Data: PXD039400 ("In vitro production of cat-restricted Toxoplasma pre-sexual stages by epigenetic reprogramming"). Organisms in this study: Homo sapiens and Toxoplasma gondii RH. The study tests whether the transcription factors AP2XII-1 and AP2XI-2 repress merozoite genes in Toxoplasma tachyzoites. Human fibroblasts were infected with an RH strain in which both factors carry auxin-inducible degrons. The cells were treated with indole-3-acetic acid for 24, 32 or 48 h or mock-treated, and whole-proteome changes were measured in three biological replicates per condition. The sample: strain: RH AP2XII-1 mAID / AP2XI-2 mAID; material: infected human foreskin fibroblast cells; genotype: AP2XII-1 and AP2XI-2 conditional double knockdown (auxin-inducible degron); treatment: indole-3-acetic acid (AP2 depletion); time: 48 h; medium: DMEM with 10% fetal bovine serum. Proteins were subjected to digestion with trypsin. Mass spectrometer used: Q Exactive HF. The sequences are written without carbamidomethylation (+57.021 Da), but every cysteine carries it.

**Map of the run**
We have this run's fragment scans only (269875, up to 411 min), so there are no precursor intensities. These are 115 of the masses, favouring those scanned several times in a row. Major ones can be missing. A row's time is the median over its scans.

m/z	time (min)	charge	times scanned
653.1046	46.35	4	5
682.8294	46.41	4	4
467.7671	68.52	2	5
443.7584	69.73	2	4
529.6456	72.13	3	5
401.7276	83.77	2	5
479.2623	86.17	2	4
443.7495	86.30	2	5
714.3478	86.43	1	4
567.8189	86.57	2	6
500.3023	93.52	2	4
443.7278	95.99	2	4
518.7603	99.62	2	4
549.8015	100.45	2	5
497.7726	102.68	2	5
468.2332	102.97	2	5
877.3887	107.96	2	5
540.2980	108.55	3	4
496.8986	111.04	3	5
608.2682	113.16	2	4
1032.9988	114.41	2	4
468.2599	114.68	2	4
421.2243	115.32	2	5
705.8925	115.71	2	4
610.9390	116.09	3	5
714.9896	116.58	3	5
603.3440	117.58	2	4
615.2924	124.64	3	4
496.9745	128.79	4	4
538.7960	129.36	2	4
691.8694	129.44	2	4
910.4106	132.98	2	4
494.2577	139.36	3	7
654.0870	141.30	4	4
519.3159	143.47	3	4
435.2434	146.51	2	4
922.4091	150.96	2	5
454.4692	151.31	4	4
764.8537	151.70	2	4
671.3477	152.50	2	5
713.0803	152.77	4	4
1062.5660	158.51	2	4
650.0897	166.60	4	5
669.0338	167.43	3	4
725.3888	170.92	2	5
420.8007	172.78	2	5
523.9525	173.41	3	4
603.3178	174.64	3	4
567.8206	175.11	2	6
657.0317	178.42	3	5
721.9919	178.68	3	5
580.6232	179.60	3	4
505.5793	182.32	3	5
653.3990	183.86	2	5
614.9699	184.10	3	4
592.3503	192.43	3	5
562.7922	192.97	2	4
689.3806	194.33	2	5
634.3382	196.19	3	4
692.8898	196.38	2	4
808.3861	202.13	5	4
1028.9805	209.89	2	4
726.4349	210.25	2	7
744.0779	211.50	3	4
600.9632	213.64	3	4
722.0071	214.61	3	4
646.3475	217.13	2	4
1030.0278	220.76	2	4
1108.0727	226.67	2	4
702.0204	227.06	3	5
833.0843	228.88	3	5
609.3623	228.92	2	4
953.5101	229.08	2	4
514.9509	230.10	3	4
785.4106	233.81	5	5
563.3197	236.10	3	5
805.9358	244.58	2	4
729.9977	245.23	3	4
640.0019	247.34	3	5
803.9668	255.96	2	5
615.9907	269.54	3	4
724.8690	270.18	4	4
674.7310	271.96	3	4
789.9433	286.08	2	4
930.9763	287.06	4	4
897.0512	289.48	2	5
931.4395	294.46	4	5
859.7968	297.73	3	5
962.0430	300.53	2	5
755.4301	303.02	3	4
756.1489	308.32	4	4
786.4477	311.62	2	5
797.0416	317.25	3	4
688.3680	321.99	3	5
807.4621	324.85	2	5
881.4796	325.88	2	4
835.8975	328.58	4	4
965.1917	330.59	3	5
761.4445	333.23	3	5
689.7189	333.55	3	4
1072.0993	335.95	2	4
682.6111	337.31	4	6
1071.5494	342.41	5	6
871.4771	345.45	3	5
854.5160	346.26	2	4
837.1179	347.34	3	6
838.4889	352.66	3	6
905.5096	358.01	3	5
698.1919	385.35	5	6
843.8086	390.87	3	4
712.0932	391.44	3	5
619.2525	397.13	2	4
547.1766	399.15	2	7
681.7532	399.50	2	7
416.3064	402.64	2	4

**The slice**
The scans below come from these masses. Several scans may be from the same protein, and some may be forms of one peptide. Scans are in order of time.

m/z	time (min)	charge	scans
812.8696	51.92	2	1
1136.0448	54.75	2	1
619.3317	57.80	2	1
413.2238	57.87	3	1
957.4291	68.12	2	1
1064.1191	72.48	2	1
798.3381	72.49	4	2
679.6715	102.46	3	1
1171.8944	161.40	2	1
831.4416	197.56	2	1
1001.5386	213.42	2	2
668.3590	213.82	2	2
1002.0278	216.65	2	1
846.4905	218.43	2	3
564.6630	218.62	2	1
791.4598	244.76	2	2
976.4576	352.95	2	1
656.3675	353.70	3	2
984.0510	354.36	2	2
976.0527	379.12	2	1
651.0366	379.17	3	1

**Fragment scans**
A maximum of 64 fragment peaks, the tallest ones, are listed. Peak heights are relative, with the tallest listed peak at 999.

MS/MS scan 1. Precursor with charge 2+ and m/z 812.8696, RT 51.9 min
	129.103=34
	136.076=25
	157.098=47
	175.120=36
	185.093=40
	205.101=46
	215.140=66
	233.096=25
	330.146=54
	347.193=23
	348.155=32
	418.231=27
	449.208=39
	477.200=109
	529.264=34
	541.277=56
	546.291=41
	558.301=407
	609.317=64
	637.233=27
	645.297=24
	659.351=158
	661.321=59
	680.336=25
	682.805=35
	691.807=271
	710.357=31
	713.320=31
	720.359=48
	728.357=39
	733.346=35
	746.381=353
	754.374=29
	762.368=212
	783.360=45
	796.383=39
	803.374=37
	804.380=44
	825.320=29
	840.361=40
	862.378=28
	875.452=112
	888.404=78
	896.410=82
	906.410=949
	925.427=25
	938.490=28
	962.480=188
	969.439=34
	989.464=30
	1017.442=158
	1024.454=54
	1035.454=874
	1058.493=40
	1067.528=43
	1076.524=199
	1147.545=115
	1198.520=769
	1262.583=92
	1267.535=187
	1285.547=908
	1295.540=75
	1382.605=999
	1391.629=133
Peak identities: {"y12": 1382.605, "y8": 906.410, "y11": 1285.547, "y9": 1035.454, "y10": 1198.520, "y5": 558.301, "y7": 746.381, "y12^2+": 691.807, "y11-H2O": 1267.535, "y9-H2O": 1017.442, "y6": 659.351, "int PSYE": 477.200, "y8-H2O": 888.404, "a2": 215.140, "y5-NH3": 541.277, "int PSY-H2O": 330.146, "int PS-CO": 157.098, "int PS": 185.093, "y1": 175.120, "y12-H2O^2+": 682.805, "int PSY": 348.155, "int PSYEC": 637.233, "imm. Y": 136.076}
Peptide candidates:
1. EIPSYECSTPTGQR | very high, 99%
Source protein: SAG-related sequence SRS18 (TGVEG_215680, B9QN00, Toxoplasma gondii)

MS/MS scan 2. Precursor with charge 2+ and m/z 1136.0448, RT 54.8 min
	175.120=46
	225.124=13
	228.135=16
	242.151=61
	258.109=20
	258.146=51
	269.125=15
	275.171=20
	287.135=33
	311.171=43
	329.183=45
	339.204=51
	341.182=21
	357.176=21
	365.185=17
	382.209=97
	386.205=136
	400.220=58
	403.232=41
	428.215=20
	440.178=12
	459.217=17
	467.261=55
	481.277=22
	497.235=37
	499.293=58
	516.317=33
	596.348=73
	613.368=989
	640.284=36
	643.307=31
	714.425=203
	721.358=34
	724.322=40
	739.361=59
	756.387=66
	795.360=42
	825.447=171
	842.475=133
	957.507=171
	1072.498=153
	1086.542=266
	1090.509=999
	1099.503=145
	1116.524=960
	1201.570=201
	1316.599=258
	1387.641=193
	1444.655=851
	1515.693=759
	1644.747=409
Peak identities: {"y5": 613.368, "y13": 1444.655, "y14": 1515.693, "y15": 1644.747, "y9": 1086.542, "y11": 1316.599, "y6": 714.425, "y10": 1201.570, "y12": 1387.641, "y8": 957.507, "y7-NH3": 825.447, "y3-NH3": 386.205, "y7": 842.475, "b4-H2O": 382.209, "y5-NH3": 596.348, "b7": 756.387, "b2": 242.151, "b7-NH3": 739.361, "b4": 400.220, "b5": 499.293, "int PLQQ": 467.261, "int PLQ": 339.204, "y2-NH3": 258.146, "b3": 329.183, "b3-H2O": 311.171, "y3": 403.232, "y4": 516.317, "int QSA": 287.135, "b5-H2O": 481.277, "int VQE": 357.176, "int QE": 258.109, "y2": 275.171, "int AVQE": 428.215, "int VQ": 228.135, "int QSA-H2O": 269.125, "b2-NH3": 225.124}
Peptide candidates:
1. IQSAVQEAGADDEDQTPLQQK | very high, 99%
Source protein: P-type Ca(2+) transporter (BN1205_025160, B6KJD0, Toxoplasma gondii)

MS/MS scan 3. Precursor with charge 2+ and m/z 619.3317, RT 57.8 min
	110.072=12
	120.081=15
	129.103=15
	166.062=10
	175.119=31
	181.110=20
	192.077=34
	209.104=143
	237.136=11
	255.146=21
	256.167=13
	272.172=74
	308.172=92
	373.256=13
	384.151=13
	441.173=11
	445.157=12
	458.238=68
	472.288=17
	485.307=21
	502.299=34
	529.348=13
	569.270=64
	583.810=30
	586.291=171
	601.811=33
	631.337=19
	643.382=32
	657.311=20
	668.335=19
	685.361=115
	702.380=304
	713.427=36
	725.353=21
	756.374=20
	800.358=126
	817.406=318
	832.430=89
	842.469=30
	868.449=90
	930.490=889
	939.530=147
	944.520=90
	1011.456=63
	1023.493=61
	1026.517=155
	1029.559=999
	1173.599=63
Peak identities: {"y9": 1029.559, "y8": 930.490, "y7": 817.406, "y6": 702.380, "b2": 209.104, "b3": 308.172, "y4": 502.299, "y1": 175.119, "y10^2+": 583.810, "a2": 181.110, "y5": 631.337, "y3": 373.256, "imm. H": 110.072, "int DAEE": 445.157, "int HV": 237.136}
Peptide candidates:
1. AHVLDAEEVVR | very high, 99%
Source protein: P-type Ca(2+) transporter (BN1205_025160, B6KJD0, Toxoplasma gondii)

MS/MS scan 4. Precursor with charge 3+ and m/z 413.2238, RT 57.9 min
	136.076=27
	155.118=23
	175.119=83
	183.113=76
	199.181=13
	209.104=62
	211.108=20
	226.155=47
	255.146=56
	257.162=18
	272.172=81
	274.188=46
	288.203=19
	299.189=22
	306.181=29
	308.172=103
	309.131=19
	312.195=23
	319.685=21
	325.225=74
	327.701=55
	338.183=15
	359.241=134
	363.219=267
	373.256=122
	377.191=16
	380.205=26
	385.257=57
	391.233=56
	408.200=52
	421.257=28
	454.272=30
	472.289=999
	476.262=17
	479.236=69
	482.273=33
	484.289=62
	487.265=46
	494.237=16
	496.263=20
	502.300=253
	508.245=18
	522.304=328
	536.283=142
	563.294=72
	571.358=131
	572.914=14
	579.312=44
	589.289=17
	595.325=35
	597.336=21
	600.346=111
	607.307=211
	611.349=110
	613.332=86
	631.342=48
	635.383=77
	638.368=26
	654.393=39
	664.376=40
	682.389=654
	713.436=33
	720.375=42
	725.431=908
Same neutral mass as scan 3, at another charge and at about the same time. Recurring here: that scan's b2, b3, y1, y3, y4 and y5.
Peak identities: {"y4": 502.300, "b5": 536.283, "y3": 373.256, "b3": 308.172, "y5-H2O": 613.332, "y1": 175.119, "b2": 209.104, "y4-H2O": 484.289, "y5": 631.342, "y2": 274.188, "b4": 421.257, "y2-NH3": 257.162}
Peptide candidates:
1. AHVLDAEEVVR | very high, 99%
Source protein: P-type Ca(2+) transporter (BN1205_025160, B6KJD0, Toxoplasma gondii)

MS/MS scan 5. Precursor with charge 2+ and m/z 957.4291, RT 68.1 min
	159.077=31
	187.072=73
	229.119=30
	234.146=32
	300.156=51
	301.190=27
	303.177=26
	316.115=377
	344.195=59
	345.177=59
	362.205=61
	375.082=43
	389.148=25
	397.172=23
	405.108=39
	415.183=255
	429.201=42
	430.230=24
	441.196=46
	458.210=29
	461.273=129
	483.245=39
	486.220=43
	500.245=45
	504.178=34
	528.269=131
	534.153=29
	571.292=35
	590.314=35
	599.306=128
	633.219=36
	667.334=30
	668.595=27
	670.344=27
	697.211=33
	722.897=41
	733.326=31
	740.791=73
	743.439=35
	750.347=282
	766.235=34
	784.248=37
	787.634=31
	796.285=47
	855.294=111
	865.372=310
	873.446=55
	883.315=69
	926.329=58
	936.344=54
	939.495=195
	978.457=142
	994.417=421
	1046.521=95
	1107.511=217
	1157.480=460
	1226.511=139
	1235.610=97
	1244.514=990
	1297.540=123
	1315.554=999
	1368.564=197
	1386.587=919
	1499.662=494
Peak identities: {"y11": 1315.554, "y10": 1244.514, "y12": 1386.587, "y13": 1499.662, "y9": 1157.480, "y8": 994.417, "b3": 316.115, "y7": 865.372, "y6": 750.347, "b4": 415.183, "y10-H2O": 1226.511, "b5": 528.269, "y4": 461.273, "b6": 599.306, "y11-H2O": 1297.540, "b2": 187.072, "y3": 362.205, "y3-H2O": 344.195, "y3-NH3": 345.177, "int AEV": 300.156, "int EDC": 405.108, "y5": 590.314, "int DCEV": 504.178, "y2": 234.146, "y6-NH3": 733.326, "a2": 159.077, "int EV": 229.119, "int EDCE": 534.153, "b7": 670.344, "int CEV": 389.148, "b4-H2O": 397.172}
Peptide candidates:
1. DAEVLAASYEDCEVQSK | very high, 99%
Source protein: P-type Ca(2+) transporter (BN1205_025160, B6KJD0, Toxoplasma gondii)

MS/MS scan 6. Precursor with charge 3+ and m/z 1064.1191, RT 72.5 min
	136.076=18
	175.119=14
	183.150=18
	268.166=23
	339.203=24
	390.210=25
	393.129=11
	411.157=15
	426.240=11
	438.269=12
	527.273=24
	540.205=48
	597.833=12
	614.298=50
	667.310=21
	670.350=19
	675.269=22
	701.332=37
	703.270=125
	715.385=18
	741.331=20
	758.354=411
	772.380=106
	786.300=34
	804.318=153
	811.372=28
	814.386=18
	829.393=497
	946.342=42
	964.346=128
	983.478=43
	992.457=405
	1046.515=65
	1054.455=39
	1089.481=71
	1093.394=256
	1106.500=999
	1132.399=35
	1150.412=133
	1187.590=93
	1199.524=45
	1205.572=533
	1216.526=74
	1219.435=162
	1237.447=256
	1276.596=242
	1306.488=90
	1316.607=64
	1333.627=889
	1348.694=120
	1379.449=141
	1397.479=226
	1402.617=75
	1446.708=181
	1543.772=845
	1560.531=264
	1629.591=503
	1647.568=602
Peak identities: {"y10": 1106.500, "y13": 1333.627, "y15": 1543.772, "b14": 1647.568, "y11": 1205.572, "y8": 829.393, "y7": 758.354, "y9": 992.457, "b13": 1560.531, "b11": 1237.447, "b9": 1093.394, "y12": 1276.596, "b12": 1397.479, "y14": 1446.708, "b11-H2O": 1219.435, "b7": 804.318, "b10": 1150.412, "b8": 964.346, "b6": 703.270, "y15^2+": 772.380, "y10-NH3": 1089.481, "y13-NH3": 1316.607, "y5": 614.298, "b5": 540.205, "b8-H2O": 946.342, "y6": 701.332, "b10-H2O": 1132.399, "b7-H2O": 786.300, "y3": 390.210, "y4": 527.273, "int PIGA": 339.203, "int PIG": 268.166, "y13^2+": 667.310, "y7-NH3": 741.331, "imm. Y": 136.076, "y1": 175.119, "int PIGAV": 438.269}
Peptide candidates:
1. HGTDEYTCEGSCYSPIGAVNYAGSSHSQR | very high, 99%
Source protein: P-type Ca(2+) transporter (BN1205_025160, B6KJD0, Toxoplasma gondii)

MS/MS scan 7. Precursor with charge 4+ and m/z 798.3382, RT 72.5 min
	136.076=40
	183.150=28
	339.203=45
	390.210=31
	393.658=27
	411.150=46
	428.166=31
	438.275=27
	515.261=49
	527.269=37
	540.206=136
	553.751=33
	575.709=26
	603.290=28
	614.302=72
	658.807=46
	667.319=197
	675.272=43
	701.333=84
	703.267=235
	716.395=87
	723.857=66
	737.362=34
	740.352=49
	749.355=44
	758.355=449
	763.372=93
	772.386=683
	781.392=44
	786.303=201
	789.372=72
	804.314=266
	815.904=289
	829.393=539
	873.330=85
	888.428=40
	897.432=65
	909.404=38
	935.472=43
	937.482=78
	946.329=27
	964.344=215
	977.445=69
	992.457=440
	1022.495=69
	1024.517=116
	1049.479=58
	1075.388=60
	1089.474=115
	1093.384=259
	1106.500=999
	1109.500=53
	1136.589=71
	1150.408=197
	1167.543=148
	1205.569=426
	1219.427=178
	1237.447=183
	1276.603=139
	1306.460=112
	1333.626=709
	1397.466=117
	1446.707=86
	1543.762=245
Same neutral mass as scan 6, in a different charge state and at about the same time. The peaks in common include scan 6's y10, y11, y12, y13, y13^2+, y14, y15 and y15^2+.
Peak identities: {"y10": 1106.500, "y13": 1333.626, "y15^2+": 772.386, "y8": 829.393, "y7": 758.355, "y9": 992.457, "y11": 1205.569, "y16^2+": 815.904, "b7": 804.314, "b9": 1093.384, "y15": 1543.762, "b6": 703.267, "b8": 964.344, "b7-H2O": 786.303, "y13^2+": 667.319, "b10": 1150.408, "b11": 1237.447, "b11-H2O": 1219.427, "y12": 1276.603, "b5": 540.206, "b12": 1397.466, "y10-NH3": 1089.474, "y15-H2O^2+": 763.372, "y14": 1446.707, "y6": 701.333, "y5": 614.302, "y18^2+": 977.445, "y14^2+": 723.857, "y17^2+": 897.432, "b9-H2O": 1075.388, "y20^2+": 1049.479, "y15^3+": 515.261, "y7-H2O": 740.352, "y13-NH3^2+": 658.807, "int PIGA": 339.203, "a6": 675.272, "y17-H2O^2+": 888.428, "imm. Y": 136.076, "y4": 527.269, "y10^2+": 553.751, "y3": 390.210, "y11^2+": 603.290, "b7-H2O^2+": 393.658, "int PIGAV": 438.275, "b8-H2O": 946.329, "b10^2+": 575.709}
Peptide candidates:
1. HGTDEYTCEGSCYSPIGAVNYAGSSHSQR | very high, 99%
Source protein: P-type Ca(2+) transporter (BN1205_025160, B6KJD0, Toxoplasma gondii)

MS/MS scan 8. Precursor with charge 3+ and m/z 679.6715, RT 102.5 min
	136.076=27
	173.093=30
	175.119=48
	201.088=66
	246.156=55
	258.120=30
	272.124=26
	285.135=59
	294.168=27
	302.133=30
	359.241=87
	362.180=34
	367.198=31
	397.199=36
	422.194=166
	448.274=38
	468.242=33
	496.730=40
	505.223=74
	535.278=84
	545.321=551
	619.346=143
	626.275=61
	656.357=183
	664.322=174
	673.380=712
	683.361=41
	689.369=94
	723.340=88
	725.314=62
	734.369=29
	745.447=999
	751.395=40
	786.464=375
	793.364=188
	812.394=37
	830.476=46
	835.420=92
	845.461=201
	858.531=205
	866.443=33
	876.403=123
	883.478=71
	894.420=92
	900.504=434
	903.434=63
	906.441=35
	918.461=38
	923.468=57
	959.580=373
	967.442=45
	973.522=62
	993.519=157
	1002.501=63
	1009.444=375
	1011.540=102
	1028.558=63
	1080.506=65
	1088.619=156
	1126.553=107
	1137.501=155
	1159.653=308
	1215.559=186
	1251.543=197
Peak identities: {"y5": 673.380, "y4": 545.321, "y7": 900.504, "y6": 786.464, "b8": 1009.444, "b10": 1251.543, "b6": 793.364, "y5-NH3": 656.357, "b5": 664.322, "b3": 422.194, "b9": 1137.501, "b7-H2O": 876.403, "y8-NH3": 1011.540, "b7": 894.420, "y3": 359.241, "b4": 535.278, "b8^2+": 505.223, "y7-NH3": 883.478, "y8": 1028.558, "b10^2+": 626.275, "b2": 285.135, "y2": 246.156, "y1": 175.119}
Peptide candidates:
1. FHHIEETDQNLQWLAR | very high, 99%
Source protein: P-type Ca(2+) transporter (BN1205_025160, B6KJD0, Toxoplasma gondii)

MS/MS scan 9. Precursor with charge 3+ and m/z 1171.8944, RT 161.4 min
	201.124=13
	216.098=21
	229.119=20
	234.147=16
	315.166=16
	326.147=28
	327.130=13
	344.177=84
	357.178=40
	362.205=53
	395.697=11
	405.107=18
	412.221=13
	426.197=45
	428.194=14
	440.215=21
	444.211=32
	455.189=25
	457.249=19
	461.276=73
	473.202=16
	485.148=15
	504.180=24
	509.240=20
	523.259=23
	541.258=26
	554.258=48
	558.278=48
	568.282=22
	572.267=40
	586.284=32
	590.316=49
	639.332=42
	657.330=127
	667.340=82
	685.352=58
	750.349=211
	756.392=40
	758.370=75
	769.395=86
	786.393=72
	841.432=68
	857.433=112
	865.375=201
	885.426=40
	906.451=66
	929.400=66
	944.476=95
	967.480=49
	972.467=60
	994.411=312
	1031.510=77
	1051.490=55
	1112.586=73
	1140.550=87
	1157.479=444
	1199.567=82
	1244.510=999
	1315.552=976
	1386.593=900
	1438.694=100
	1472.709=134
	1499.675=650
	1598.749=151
Against scan 5, the neutral mass is about 1599.82 Da heavier. Shared peaks include scan 5's y6, y7, y8, y9, y10, y11, y12 and y13.
Peak identities: {"y10": 1244.510, "y11": 1315.552, "y12": 1386.593, "y13": 1499.675, "y9": 1157.479, "y8": 994.411, "y6": 750.349, "y7": 865.375, "y14": 1598.749, "b14": 1472.709, "a9": 944.476, "b11-H2O": 1140.550, "b6-H2O": 667.340, "y4": 461.276, "b7": 786.393, "b9": 972.467, "b6": 685.352, "y3": 362.205, "y5": 590.316, "b5-H2O": 554.258, "b4-H2O": 426.197, "b3": 357.178, "b17-NH3^2+": 885.426, "b5": 572.267, "b4": 444.211, "int DCEV": 504.180, "int QS": 216.098, "b2": 229.119, "int EDC": 405.107, "y2": 234.147, "int TVN": 315.166, "int EQSQ": 473.202, "a2": 201.124}
Peptide candidates:
1. VEQSQLTGESVTVNKDAEVLAASYEDCEVQSK | very high, 99%
Source protein: P-type Ca(2+) transporter (BN1205_025160, B6KJD0, Toxoplasma gondii)

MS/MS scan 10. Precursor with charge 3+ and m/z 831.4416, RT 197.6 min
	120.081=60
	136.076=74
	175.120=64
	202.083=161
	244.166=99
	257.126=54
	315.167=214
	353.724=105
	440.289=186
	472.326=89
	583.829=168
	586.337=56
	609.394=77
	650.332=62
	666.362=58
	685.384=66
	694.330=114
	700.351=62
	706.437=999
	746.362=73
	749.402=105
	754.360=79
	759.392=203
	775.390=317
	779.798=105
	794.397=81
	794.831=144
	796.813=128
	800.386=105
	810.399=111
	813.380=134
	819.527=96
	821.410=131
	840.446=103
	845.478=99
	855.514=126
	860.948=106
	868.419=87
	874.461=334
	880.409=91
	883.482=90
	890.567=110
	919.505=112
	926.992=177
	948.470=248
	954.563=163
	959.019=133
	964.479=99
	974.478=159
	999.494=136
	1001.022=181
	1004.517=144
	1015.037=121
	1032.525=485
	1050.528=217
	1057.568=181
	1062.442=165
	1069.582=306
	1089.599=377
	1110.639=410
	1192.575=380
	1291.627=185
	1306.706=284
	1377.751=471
Peak identities: {"y21^2+": 1032.525, "y11": 1089.599, "b3": 315.167, "b2": 202.083, "y9": 919.505, "y7": 749.402, "y1": 175.120, "y6": 650.332, "imm. F": 120.081}
Peptide candidates:
1. SNLLFSSTTVASGHAVAVVVATGM[+15.9949]R at M+1 | high, 85%
Source protein: P-type Ca(2+) transporter (BN1205_025160, B6KJD0, Toxoplasma gondii)

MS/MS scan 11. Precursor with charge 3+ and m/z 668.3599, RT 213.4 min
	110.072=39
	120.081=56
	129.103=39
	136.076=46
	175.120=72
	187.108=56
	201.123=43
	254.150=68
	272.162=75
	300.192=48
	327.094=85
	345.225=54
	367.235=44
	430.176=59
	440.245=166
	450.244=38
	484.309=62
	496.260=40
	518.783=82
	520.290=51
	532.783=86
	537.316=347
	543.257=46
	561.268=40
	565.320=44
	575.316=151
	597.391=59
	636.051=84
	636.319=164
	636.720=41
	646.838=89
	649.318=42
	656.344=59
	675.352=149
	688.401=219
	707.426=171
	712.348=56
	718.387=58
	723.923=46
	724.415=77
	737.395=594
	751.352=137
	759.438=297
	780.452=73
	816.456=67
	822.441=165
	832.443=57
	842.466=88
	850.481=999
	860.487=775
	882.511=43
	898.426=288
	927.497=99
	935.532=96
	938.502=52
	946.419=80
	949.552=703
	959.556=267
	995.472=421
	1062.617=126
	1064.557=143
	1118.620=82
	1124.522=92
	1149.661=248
Peak identities: {"y8": 860.487, "y7": 759.438, "y9": 959.556, "y6": 688.401, "y5": 575.316, "int VTA": 272.162, "y1": 175.120, "int VTA-H2O": 254.150, "b4-H2O": 430.176, "b6-H2O": 656.344, "y3": 345.225, "int SVL": 300.192, "b5-H2O": 543.257, "b5": 561.268}
Peptide candidates:
1. CTSVLLPNGTVTALTEGIR at M+1 | low, 50%
2. CTSVLLPN[+0.9840]GTVTALTEGIR | low, 40%
The 1 Da shift has two readings: isotope or deamidation.
Source protein: P-type Ca(2+) transporter (BN1205_025160, B6KJD0, Toxoplasma gondii)

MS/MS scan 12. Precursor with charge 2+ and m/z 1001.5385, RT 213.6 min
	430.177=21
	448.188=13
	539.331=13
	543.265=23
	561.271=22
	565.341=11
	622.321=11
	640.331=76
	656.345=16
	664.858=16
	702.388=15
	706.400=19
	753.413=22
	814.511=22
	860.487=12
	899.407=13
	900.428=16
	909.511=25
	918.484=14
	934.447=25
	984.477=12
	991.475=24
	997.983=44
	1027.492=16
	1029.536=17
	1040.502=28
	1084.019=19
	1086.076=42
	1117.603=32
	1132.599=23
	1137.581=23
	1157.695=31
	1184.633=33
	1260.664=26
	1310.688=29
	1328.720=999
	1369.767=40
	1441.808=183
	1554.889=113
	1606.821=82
Peak identities: {"y13": 1328.720, "y14": 1441.808, "y15": 1554.889, "b5-H2O": 543.265, "b5": 561.271, "b4-H2O": 430.177, "b6-H2O": 656.345, "y13^2+": 664.858, "b4": 448.188, "y8": 860.487}
Peptide candidates:
1. CTSVLLPNGTVTALTEGIR | high, 90%
Source protein: P-type Ca(2+) transporter (BN1205_025160, B6KJD0, Toxoplasma gondii)

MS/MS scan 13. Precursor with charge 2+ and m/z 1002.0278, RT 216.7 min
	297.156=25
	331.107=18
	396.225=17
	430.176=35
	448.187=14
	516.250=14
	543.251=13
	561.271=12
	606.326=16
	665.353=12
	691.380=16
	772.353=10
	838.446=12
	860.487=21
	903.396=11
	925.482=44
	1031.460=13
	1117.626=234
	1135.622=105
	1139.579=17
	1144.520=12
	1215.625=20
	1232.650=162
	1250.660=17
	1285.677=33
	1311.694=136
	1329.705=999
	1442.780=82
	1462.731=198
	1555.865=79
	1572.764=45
Relative to scan 12, the neutral mass is about 0.98 Da heavier. Recurring here: scan 12's b4, b5 and y8. Moved by the same mass, divided by the ion's charge: that scan's y13 to 1329.705, y13^2+ to 665.353, y14 to 1442.780, y15 to 1555.865.
Peak identities: {"y13": 1329.705, "y11": 1117.626, "y12": 1232.650, "y13-H2O": 1311.694, "y14": 1442.780, "y15": 1555.865, "b4-H2O": 430.176, "y8": 860.487, "y12-NH3": 1215.625, "b3-H2O": 331.107, "b4": 448.187, "b5": 561.271, "y13^2+": 665.353}
Peptide candidates:
1. CTSVLLPN[+0.9840]GTVTALTEGIR | high, 90%
Source protein: P-type Ca(2+) transporter (BN1205_025160, B6KJD0, Toxoplasma gondii)

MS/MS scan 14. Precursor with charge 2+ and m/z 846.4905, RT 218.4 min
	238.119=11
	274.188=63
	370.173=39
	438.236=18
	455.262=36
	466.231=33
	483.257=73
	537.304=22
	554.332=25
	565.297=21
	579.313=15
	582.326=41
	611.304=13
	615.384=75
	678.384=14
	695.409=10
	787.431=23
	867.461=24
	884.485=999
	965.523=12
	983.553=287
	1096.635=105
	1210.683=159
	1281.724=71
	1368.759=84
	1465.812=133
Peak identities: {"y8": 884.485, "y9": 983.553, "y11": 1210.683, "y14": 1465.812, "y10": 1096.635, "y13": 1368.759, "y5": 615.384, "int PSANL": 483.257, "y12": 1281.724, "y2": 274.188, "int PSANLV": 582.326, "int PSAN": 370.173, "y8-NH3": 867.461, "y7": 787.431, "b6-NH3": 579.313, "int PGDIID": 611.304}
Peptide candidates:
1. LLPSANLVPGDIIDVR | very high, 99%
Source protein: P-type Ca(2+) transporter (BN1205_025160, B6KJD0, Toxoplasma gondii)

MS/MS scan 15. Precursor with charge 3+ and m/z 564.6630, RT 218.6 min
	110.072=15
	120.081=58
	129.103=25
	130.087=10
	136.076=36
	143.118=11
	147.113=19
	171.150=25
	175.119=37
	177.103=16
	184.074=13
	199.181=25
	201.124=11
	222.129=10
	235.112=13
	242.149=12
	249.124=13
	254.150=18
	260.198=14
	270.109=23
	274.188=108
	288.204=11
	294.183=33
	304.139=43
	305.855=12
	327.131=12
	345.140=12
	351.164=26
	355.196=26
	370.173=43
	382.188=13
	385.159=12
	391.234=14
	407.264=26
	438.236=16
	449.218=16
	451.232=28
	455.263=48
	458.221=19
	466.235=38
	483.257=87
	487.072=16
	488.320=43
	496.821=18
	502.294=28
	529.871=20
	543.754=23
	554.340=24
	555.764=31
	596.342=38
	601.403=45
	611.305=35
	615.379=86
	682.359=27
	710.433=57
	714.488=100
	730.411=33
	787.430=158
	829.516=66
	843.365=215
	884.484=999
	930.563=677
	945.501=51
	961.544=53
Same neutral mass as scan 14, in a different charge state and at about the same time. Recurring here: scan 14's y2, y5, y7 and y8.
Peak identities: {"y8": 884.484, "y7": 787.430, "y2": 274.188, "int PSANL": 483.257, "y5": 615.379, "int PSAN": 370.173, "b6": 596.342, "y1": 175.119, "int PGDIID": 611.305, "y6": 730.411, "y4": 502.294, "a2": 199.181, "int PGD": 270.109, "int VPG": 254.150}
Peptide candidates:
1. LLPSANLVPGDIIDVR | very high, 99%
Source protein: P-type Ca(2+) transporter (BN1205_025160, B6KJD0, Toxoplasma gondii)

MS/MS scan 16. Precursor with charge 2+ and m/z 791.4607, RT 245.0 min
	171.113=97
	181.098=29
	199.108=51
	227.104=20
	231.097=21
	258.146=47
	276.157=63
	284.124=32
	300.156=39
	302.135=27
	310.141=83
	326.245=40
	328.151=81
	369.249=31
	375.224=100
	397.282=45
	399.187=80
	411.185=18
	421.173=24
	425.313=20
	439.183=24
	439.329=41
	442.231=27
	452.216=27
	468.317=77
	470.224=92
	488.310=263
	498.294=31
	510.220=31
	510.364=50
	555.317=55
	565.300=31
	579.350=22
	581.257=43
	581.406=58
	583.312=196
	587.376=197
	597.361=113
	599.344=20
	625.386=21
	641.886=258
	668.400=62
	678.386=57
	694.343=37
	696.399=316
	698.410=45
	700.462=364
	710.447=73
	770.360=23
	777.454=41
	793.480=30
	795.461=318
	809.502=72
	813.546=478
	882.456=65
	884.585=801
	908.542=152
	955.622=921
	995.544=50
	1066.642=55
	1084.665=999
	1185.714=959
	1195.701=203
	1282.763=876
Peak identities: {"y10": 1084.665, "y11": 1185.714, "y9": 955.622, "y12": 1282.763, "y8": 884.585, "y7": 813.546, "y6": 700.462, "y4": 488.310, "y12^2+": 641.886, "y5": 587.376, "int PTEAAL": 583.312, "y3": 375.224, "b2": 171.113, "int PTEAA": 470.224, "int EPT-H2O": 310.141, "int EPT": 328.151, "int PTEA": 399.187, "b9": 882.456, "y2": 276.157, "int PT": 199.108, "b10": 995.544, "y2-H2O": 258.146, "int ALLV": 397.282, "int LLVL": 439.329, "int LLV": 326.245, "b3": 300.156, "int GEP": 284.124, "int AALL": 369.249, "int PT-H2O": 181.098, "int TEA": 302.135, "int TE": 231.097, "int EP": 227.104, "int LVLV": 425.313}
Peptide candidates:
1. LGEPTEAALLVLVEK | very high, 99%
Source protein: P-type Ca(2+) transporter (BN1205_025160, B6KJD0, Toxoplasma gondii)

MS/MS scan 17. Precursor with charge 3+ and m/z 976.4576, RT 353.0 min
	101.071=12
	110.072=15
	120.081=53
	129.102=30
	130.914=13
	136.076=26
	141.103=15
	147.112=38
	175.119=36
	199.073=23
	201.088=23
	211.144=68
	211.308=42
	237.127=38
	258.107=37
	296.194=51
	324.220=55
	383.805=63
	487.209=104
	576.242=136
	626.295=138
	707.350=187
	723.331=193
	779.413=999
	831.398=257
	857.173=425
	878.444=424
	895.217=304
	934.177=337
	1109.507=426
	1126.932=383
Peak identities: none
Peptide candidates: no reliable match

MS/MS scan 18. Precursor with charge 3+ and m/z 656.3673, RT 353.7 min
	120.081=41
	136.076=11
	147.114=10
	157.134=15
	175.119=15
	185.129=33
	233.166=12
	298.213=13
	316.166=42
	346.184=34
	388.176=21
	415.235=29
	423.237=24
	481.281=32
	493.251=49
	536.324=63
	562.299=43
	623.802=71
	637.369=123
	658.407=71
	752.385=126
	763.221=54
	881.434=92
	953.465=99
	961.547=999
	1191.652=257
Peak identities: {"y8": 961.547, "y10-CH4SO": 1191.652, "y5": 637.369, "y4": 536.324, "int PAF": 316.166, "imm. F": 120.081, "b2": 185.129, "y8^2+": 481.281, "int PAFV": 415.235, "y3": 423.237, "a2": 157.134, "y1": 175.119, "b3": 298.213}
Peptide candidates:
1. IALPAFVFM[+15.9949]PNLTIFTR | high, 90%
Source protein: Uncharacterized protein (BN1205_008920, B9QHW1, Toxoplasma gondii)

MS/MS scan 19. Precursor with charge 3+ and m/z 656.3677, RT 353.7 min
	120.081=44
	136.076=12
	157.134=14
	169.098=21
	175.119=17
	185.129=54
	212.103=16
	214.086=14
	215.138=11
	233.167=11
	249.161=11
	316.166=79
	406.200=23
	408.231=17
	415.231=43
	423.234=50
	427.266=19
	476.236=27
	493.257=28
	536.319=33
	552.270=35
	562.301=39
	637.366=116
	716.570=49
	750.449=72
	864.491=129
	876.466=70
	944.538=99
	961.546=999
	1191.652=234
The same precursor as scan 18 and at about the same time. Shared peaks include that scan's b2, y1, y3, y4, y5 and y8.
Peak identities: {"y8": 961.546, "y10-CH4SO": 1191.652, "y7": 864.491, "y5": 637.366, "int PAF": 316.166, "y6": 750.449, "b2": 185.129, "y3": 423.234, "imm. F": 120.081, "int PAFV": 415.231, "int PAFVF": 562.301, "y4": 536.319, "int PA": 169.098, "y1": 175.119, "int PN": 212.103, "a2": 157.134, "int LT": 215.138}
Peptide candidates:
1. IALPAFVFM[+15.9949]PNLTIFTR | very high, 99%
Source protein: Uncharacterized protein (BN1205_008920, B9QHW1, Toxoplasma gondii)

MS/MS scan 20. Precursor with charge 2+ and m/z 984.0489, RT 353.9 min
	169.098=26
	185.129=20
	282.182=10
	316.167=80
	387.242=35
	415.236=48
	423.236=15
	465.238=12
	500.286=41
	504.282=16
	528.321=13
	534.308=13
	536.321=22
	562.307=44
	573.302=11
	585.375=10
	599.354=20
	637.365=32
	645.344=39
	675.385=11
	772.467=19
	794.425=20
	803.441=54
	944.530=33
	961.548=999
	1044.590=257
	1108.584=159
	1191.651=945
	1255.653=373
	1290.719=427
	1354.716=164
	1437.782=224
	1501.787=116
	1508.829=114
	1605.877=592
The same neutral mass as scan 19, at another charge and at about the same time. The peaks in common include that scan's b2, y3, y4, y5 and y8.
Peak identities: {"y8": 961.548, "y10-CH4SO": 1191.651, "y14-CH4SO": 1605.877, "y11-CH4SO": 1290.719, "y10": 1255.653, "y9-CH4SO": 1044.590, "y12-CH4SO": 1437.782, "y11": 1354.716, "y9": 1108.584, "y12": 1501.787, "y13-CH4SO": 1508.829, "int PAF": 316.167, "int PAFV": 415.236, "int PAFVF": 562.307, "y8-NH3": 944.530, "y5": 637.365, "y4": 536.321, "b2": 185.129, "y3": 423.236, "int ALP": 282.182}
Peptide candidates:
1. IALPAFVFM[+15.9949]PNLTIFTR | very high, 99%
Source protein: Uncharacterized protein (BN1205_008920, B9QHW1, Toxoplasma gondii)

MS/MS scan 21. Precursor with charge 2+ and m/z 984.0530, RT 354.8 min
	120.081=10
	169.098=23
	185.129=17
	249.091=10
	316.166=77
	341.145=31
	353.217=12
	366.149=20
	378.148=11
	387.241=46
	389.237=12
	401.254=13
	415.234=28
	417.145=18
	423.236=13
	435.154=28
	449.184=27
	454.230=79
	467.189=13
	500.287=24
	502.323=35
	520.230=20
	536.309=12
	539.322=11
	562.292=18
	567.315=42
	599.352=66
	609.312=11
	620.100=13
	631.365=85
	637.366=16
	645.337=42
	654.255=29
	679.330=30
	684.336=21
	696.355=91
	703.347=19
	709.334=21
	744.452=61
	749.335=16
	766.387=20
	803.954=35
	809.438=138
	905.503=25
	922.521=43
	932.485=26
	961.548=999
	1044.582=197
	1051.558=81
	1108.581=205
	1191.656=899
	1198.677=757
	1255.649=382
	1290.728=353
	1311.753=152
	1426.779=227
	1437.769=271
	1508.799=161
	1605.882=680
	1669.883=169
Same precursor as scan 20. Recurring here: that scan's b2, y3, y5, y8, y9 and y10.
Peak identities: {"y8": 961.548, "y10-CH4SO": 1191.656, "y14-CH4SO": 1605.882, "y10": 1255.649, "y11-CH4SO": 1290.728, "y9": 1108.581, "y9-CH4SO": 1044.582, "y14": 1669.883, "int PAF": 316.166, "int PAFV": 415.234, "int PAFVFM[+15.9949]": 709.334, "b2": 185.129, "y5": 637.366, "y3": 423.236, "int ALPA": 353.217, "int PNLTI": 539.322, "imm. F": 120.081}
Peptide candidates:
1. IALPAFVFM[+15.9949]PNLTIFTR | high, 90%
Source protein: Uncharacterized protein (BN1205_008920, B9QHW1, Toxoplasma gondii)

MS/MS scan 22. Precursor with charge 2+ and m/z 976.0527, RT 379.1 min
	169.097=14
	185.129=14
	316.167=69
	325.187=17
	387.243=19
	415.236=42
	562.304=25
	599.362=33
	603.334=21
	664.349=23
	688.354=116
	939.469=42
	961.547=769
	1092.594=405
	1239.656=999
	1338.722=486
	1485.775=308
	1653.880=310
Against scan 20, this peptide measures about 15.99 Da lighter. Recurring here: that scan's b2 and y8. Moved by the same mass: scan 20's y9 to 1092.594, y10 to 1239.656, y11 to 1338.722, y12 to 1485.775.
Peak identities: {"y10": 1239.656, "y8": 961.547, "y11": 1338.722, "y9": 1092.594, "y14": 1653.880, "y12": 1485.775, "int PAF": 316.167, "int PAFV": 415.236, "int PAFVF": 562.304, "int PNL": 325.187, "int PA": 169.097, "b2": 185.129}
Peptide candidates:
1. IALPAFVFMPNLTIFTR | high, 90%
Source protein: Uncharacterized protein (BN1205_008920, B9QHW1, Toxoplasma gondii)

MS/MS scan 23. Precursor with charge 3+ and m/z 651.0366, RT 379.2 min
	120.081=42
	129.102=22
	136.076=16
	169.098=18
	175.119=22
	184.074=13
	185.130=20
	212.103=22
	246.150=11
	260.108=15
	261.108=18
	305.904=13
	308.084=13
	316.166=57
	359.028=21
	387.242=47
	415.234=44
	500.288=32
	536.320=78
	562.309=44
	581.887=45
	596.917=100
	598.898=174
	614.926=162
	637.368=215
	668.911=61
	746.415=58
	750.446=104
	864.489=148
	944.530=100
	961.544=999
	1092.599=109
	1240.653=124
Same neutral mass as scan 22, in a different charge state and at about the same time. Shared peaks include scan 22's b2, y8 and y9.
Peak identities: {"y8": 961.544, "y5": 637.368, "y7": 864.489, "y9": 1092.599, "y6": 750.446, "y8-NH3": 944.530, "y4": 536.320, "int PAF": 316.166, "int PAFV": 415.234, "imm. F": 120.081, "y1": 175.119, "int PN": 212.103, "b2": 185.130, "int PA": 169.098}
Peptide candidates:
1. IALPAFVFMPNLTIFTR | very high, 99%
Source protein: Uncharacterized protein (BN1205_008920, B9QHW1, Toxoplasma gondii)

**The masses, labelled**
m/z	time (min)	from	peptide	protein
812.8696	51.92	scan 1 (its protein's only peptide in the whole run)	EIPSYECSTPTGQR	SAG-related sequence SRS18 (B9QN00) (rests on one peptide)
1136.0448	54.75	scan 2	IQSAVQEAGADDEDQTPLQQK	P-type Ca(2+) transporter (B6KJD0)
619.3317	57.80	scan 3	AHVLDAEEVVR	P-type Ca(2+) transporter (B6KJD0)
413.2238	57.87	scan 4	AHVLDAEEVVR	P-type Ca(2+) transporter (B6KJD0)
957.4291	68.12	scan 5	DAEVLAASYEDCEVQSK	P-type Ca(2+) transporter (B6KJD0)
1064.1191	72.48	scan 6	HGTDEYTCEGSCYSPIGAVNYAGSSHSQR	P-type Ca(2+) transporter (B6KJD0)
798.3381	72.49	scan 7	HGTDEYTCEGSCYSPIGAVNYAGSSHSQR	P-type Ca(2+) transporter (B6KJD0)
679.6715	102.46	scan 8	FHHIEETDQNLQWLAR	P-type Ca(2+) transporter (B6KJD0)
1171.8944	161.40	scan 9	VEQSQLTGESVTVNKDAEVLAASYEDCEVQSK	P-type Ca(2+) transporter (B6KJD0)
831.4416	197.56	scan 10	SNLLFSSTTVASGHAVAVVVATGM[+15.9949]R at M+1	P-type Ca(2+) transporter (B6KJD0)
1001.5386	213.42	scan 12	CTSVLLPNGTVTALTEGIR	P-type Ca(2+) transporter (B6KJD0)
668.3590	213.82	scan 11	CTSVLLPNGTVTALTEGIR at M+1 (uncertain)	P-type Ca(2+) transporter (B6KJD0)
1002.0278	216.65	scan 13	CTSVLLPN[+0.9840]GTVTALTEGIR	P-type Ca(2+) transporter (B6KJD0)
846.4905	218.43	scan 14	LLPSANLVPGDIIDVR	P-type Ca(2+) transporter (B6KJD0)
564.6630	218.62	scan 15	LLPSANLVPGDIIDVR	P-type Ca(2+) transporter (B6KJD0)
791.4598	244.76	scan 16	LGEPTEAALLVLVEK	P-type Ca(2+) transporter (B6KJD0)
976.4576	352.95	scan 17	unknown	-
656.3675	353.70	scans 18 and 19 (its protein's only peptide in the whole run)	IALPAFVFM[+15.9949]PNLTIFTR	Uncharacterized protein (B9QHW1) (rests on one peptide)
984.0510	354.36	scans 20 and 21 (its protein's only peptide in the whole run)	IALPAFVFM[+15.9949]PNLTIFTR	Uncharacterized protein (B9QHW1) (rests on one peptide)
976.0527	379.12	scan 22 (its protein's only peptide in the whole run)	IALPAFVFMPNLTIFTR	Uncharacterized protein (B9QHW1) (rests on one peptide)
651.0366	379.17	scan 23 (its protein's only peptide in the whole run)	IALPAFVFMPNLTIFTR	Uncharacterized protein (B9QHW1) (rests on one peptide)

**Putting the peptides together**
- Scans 2, 3, 4, 5, 6, 7, 8, 9, 10, 11, 12, 13, 14, 15 and 16: 10 peptides of P-type Ca(2+) transporter (BN1205_025160, B6KJD0, Toxoplasma gondii). These scans cover residues 45-55, 179-194, 215-271, 277-297, 417-445, 448-463, 487-501 and 577-595 of its 1093 residues.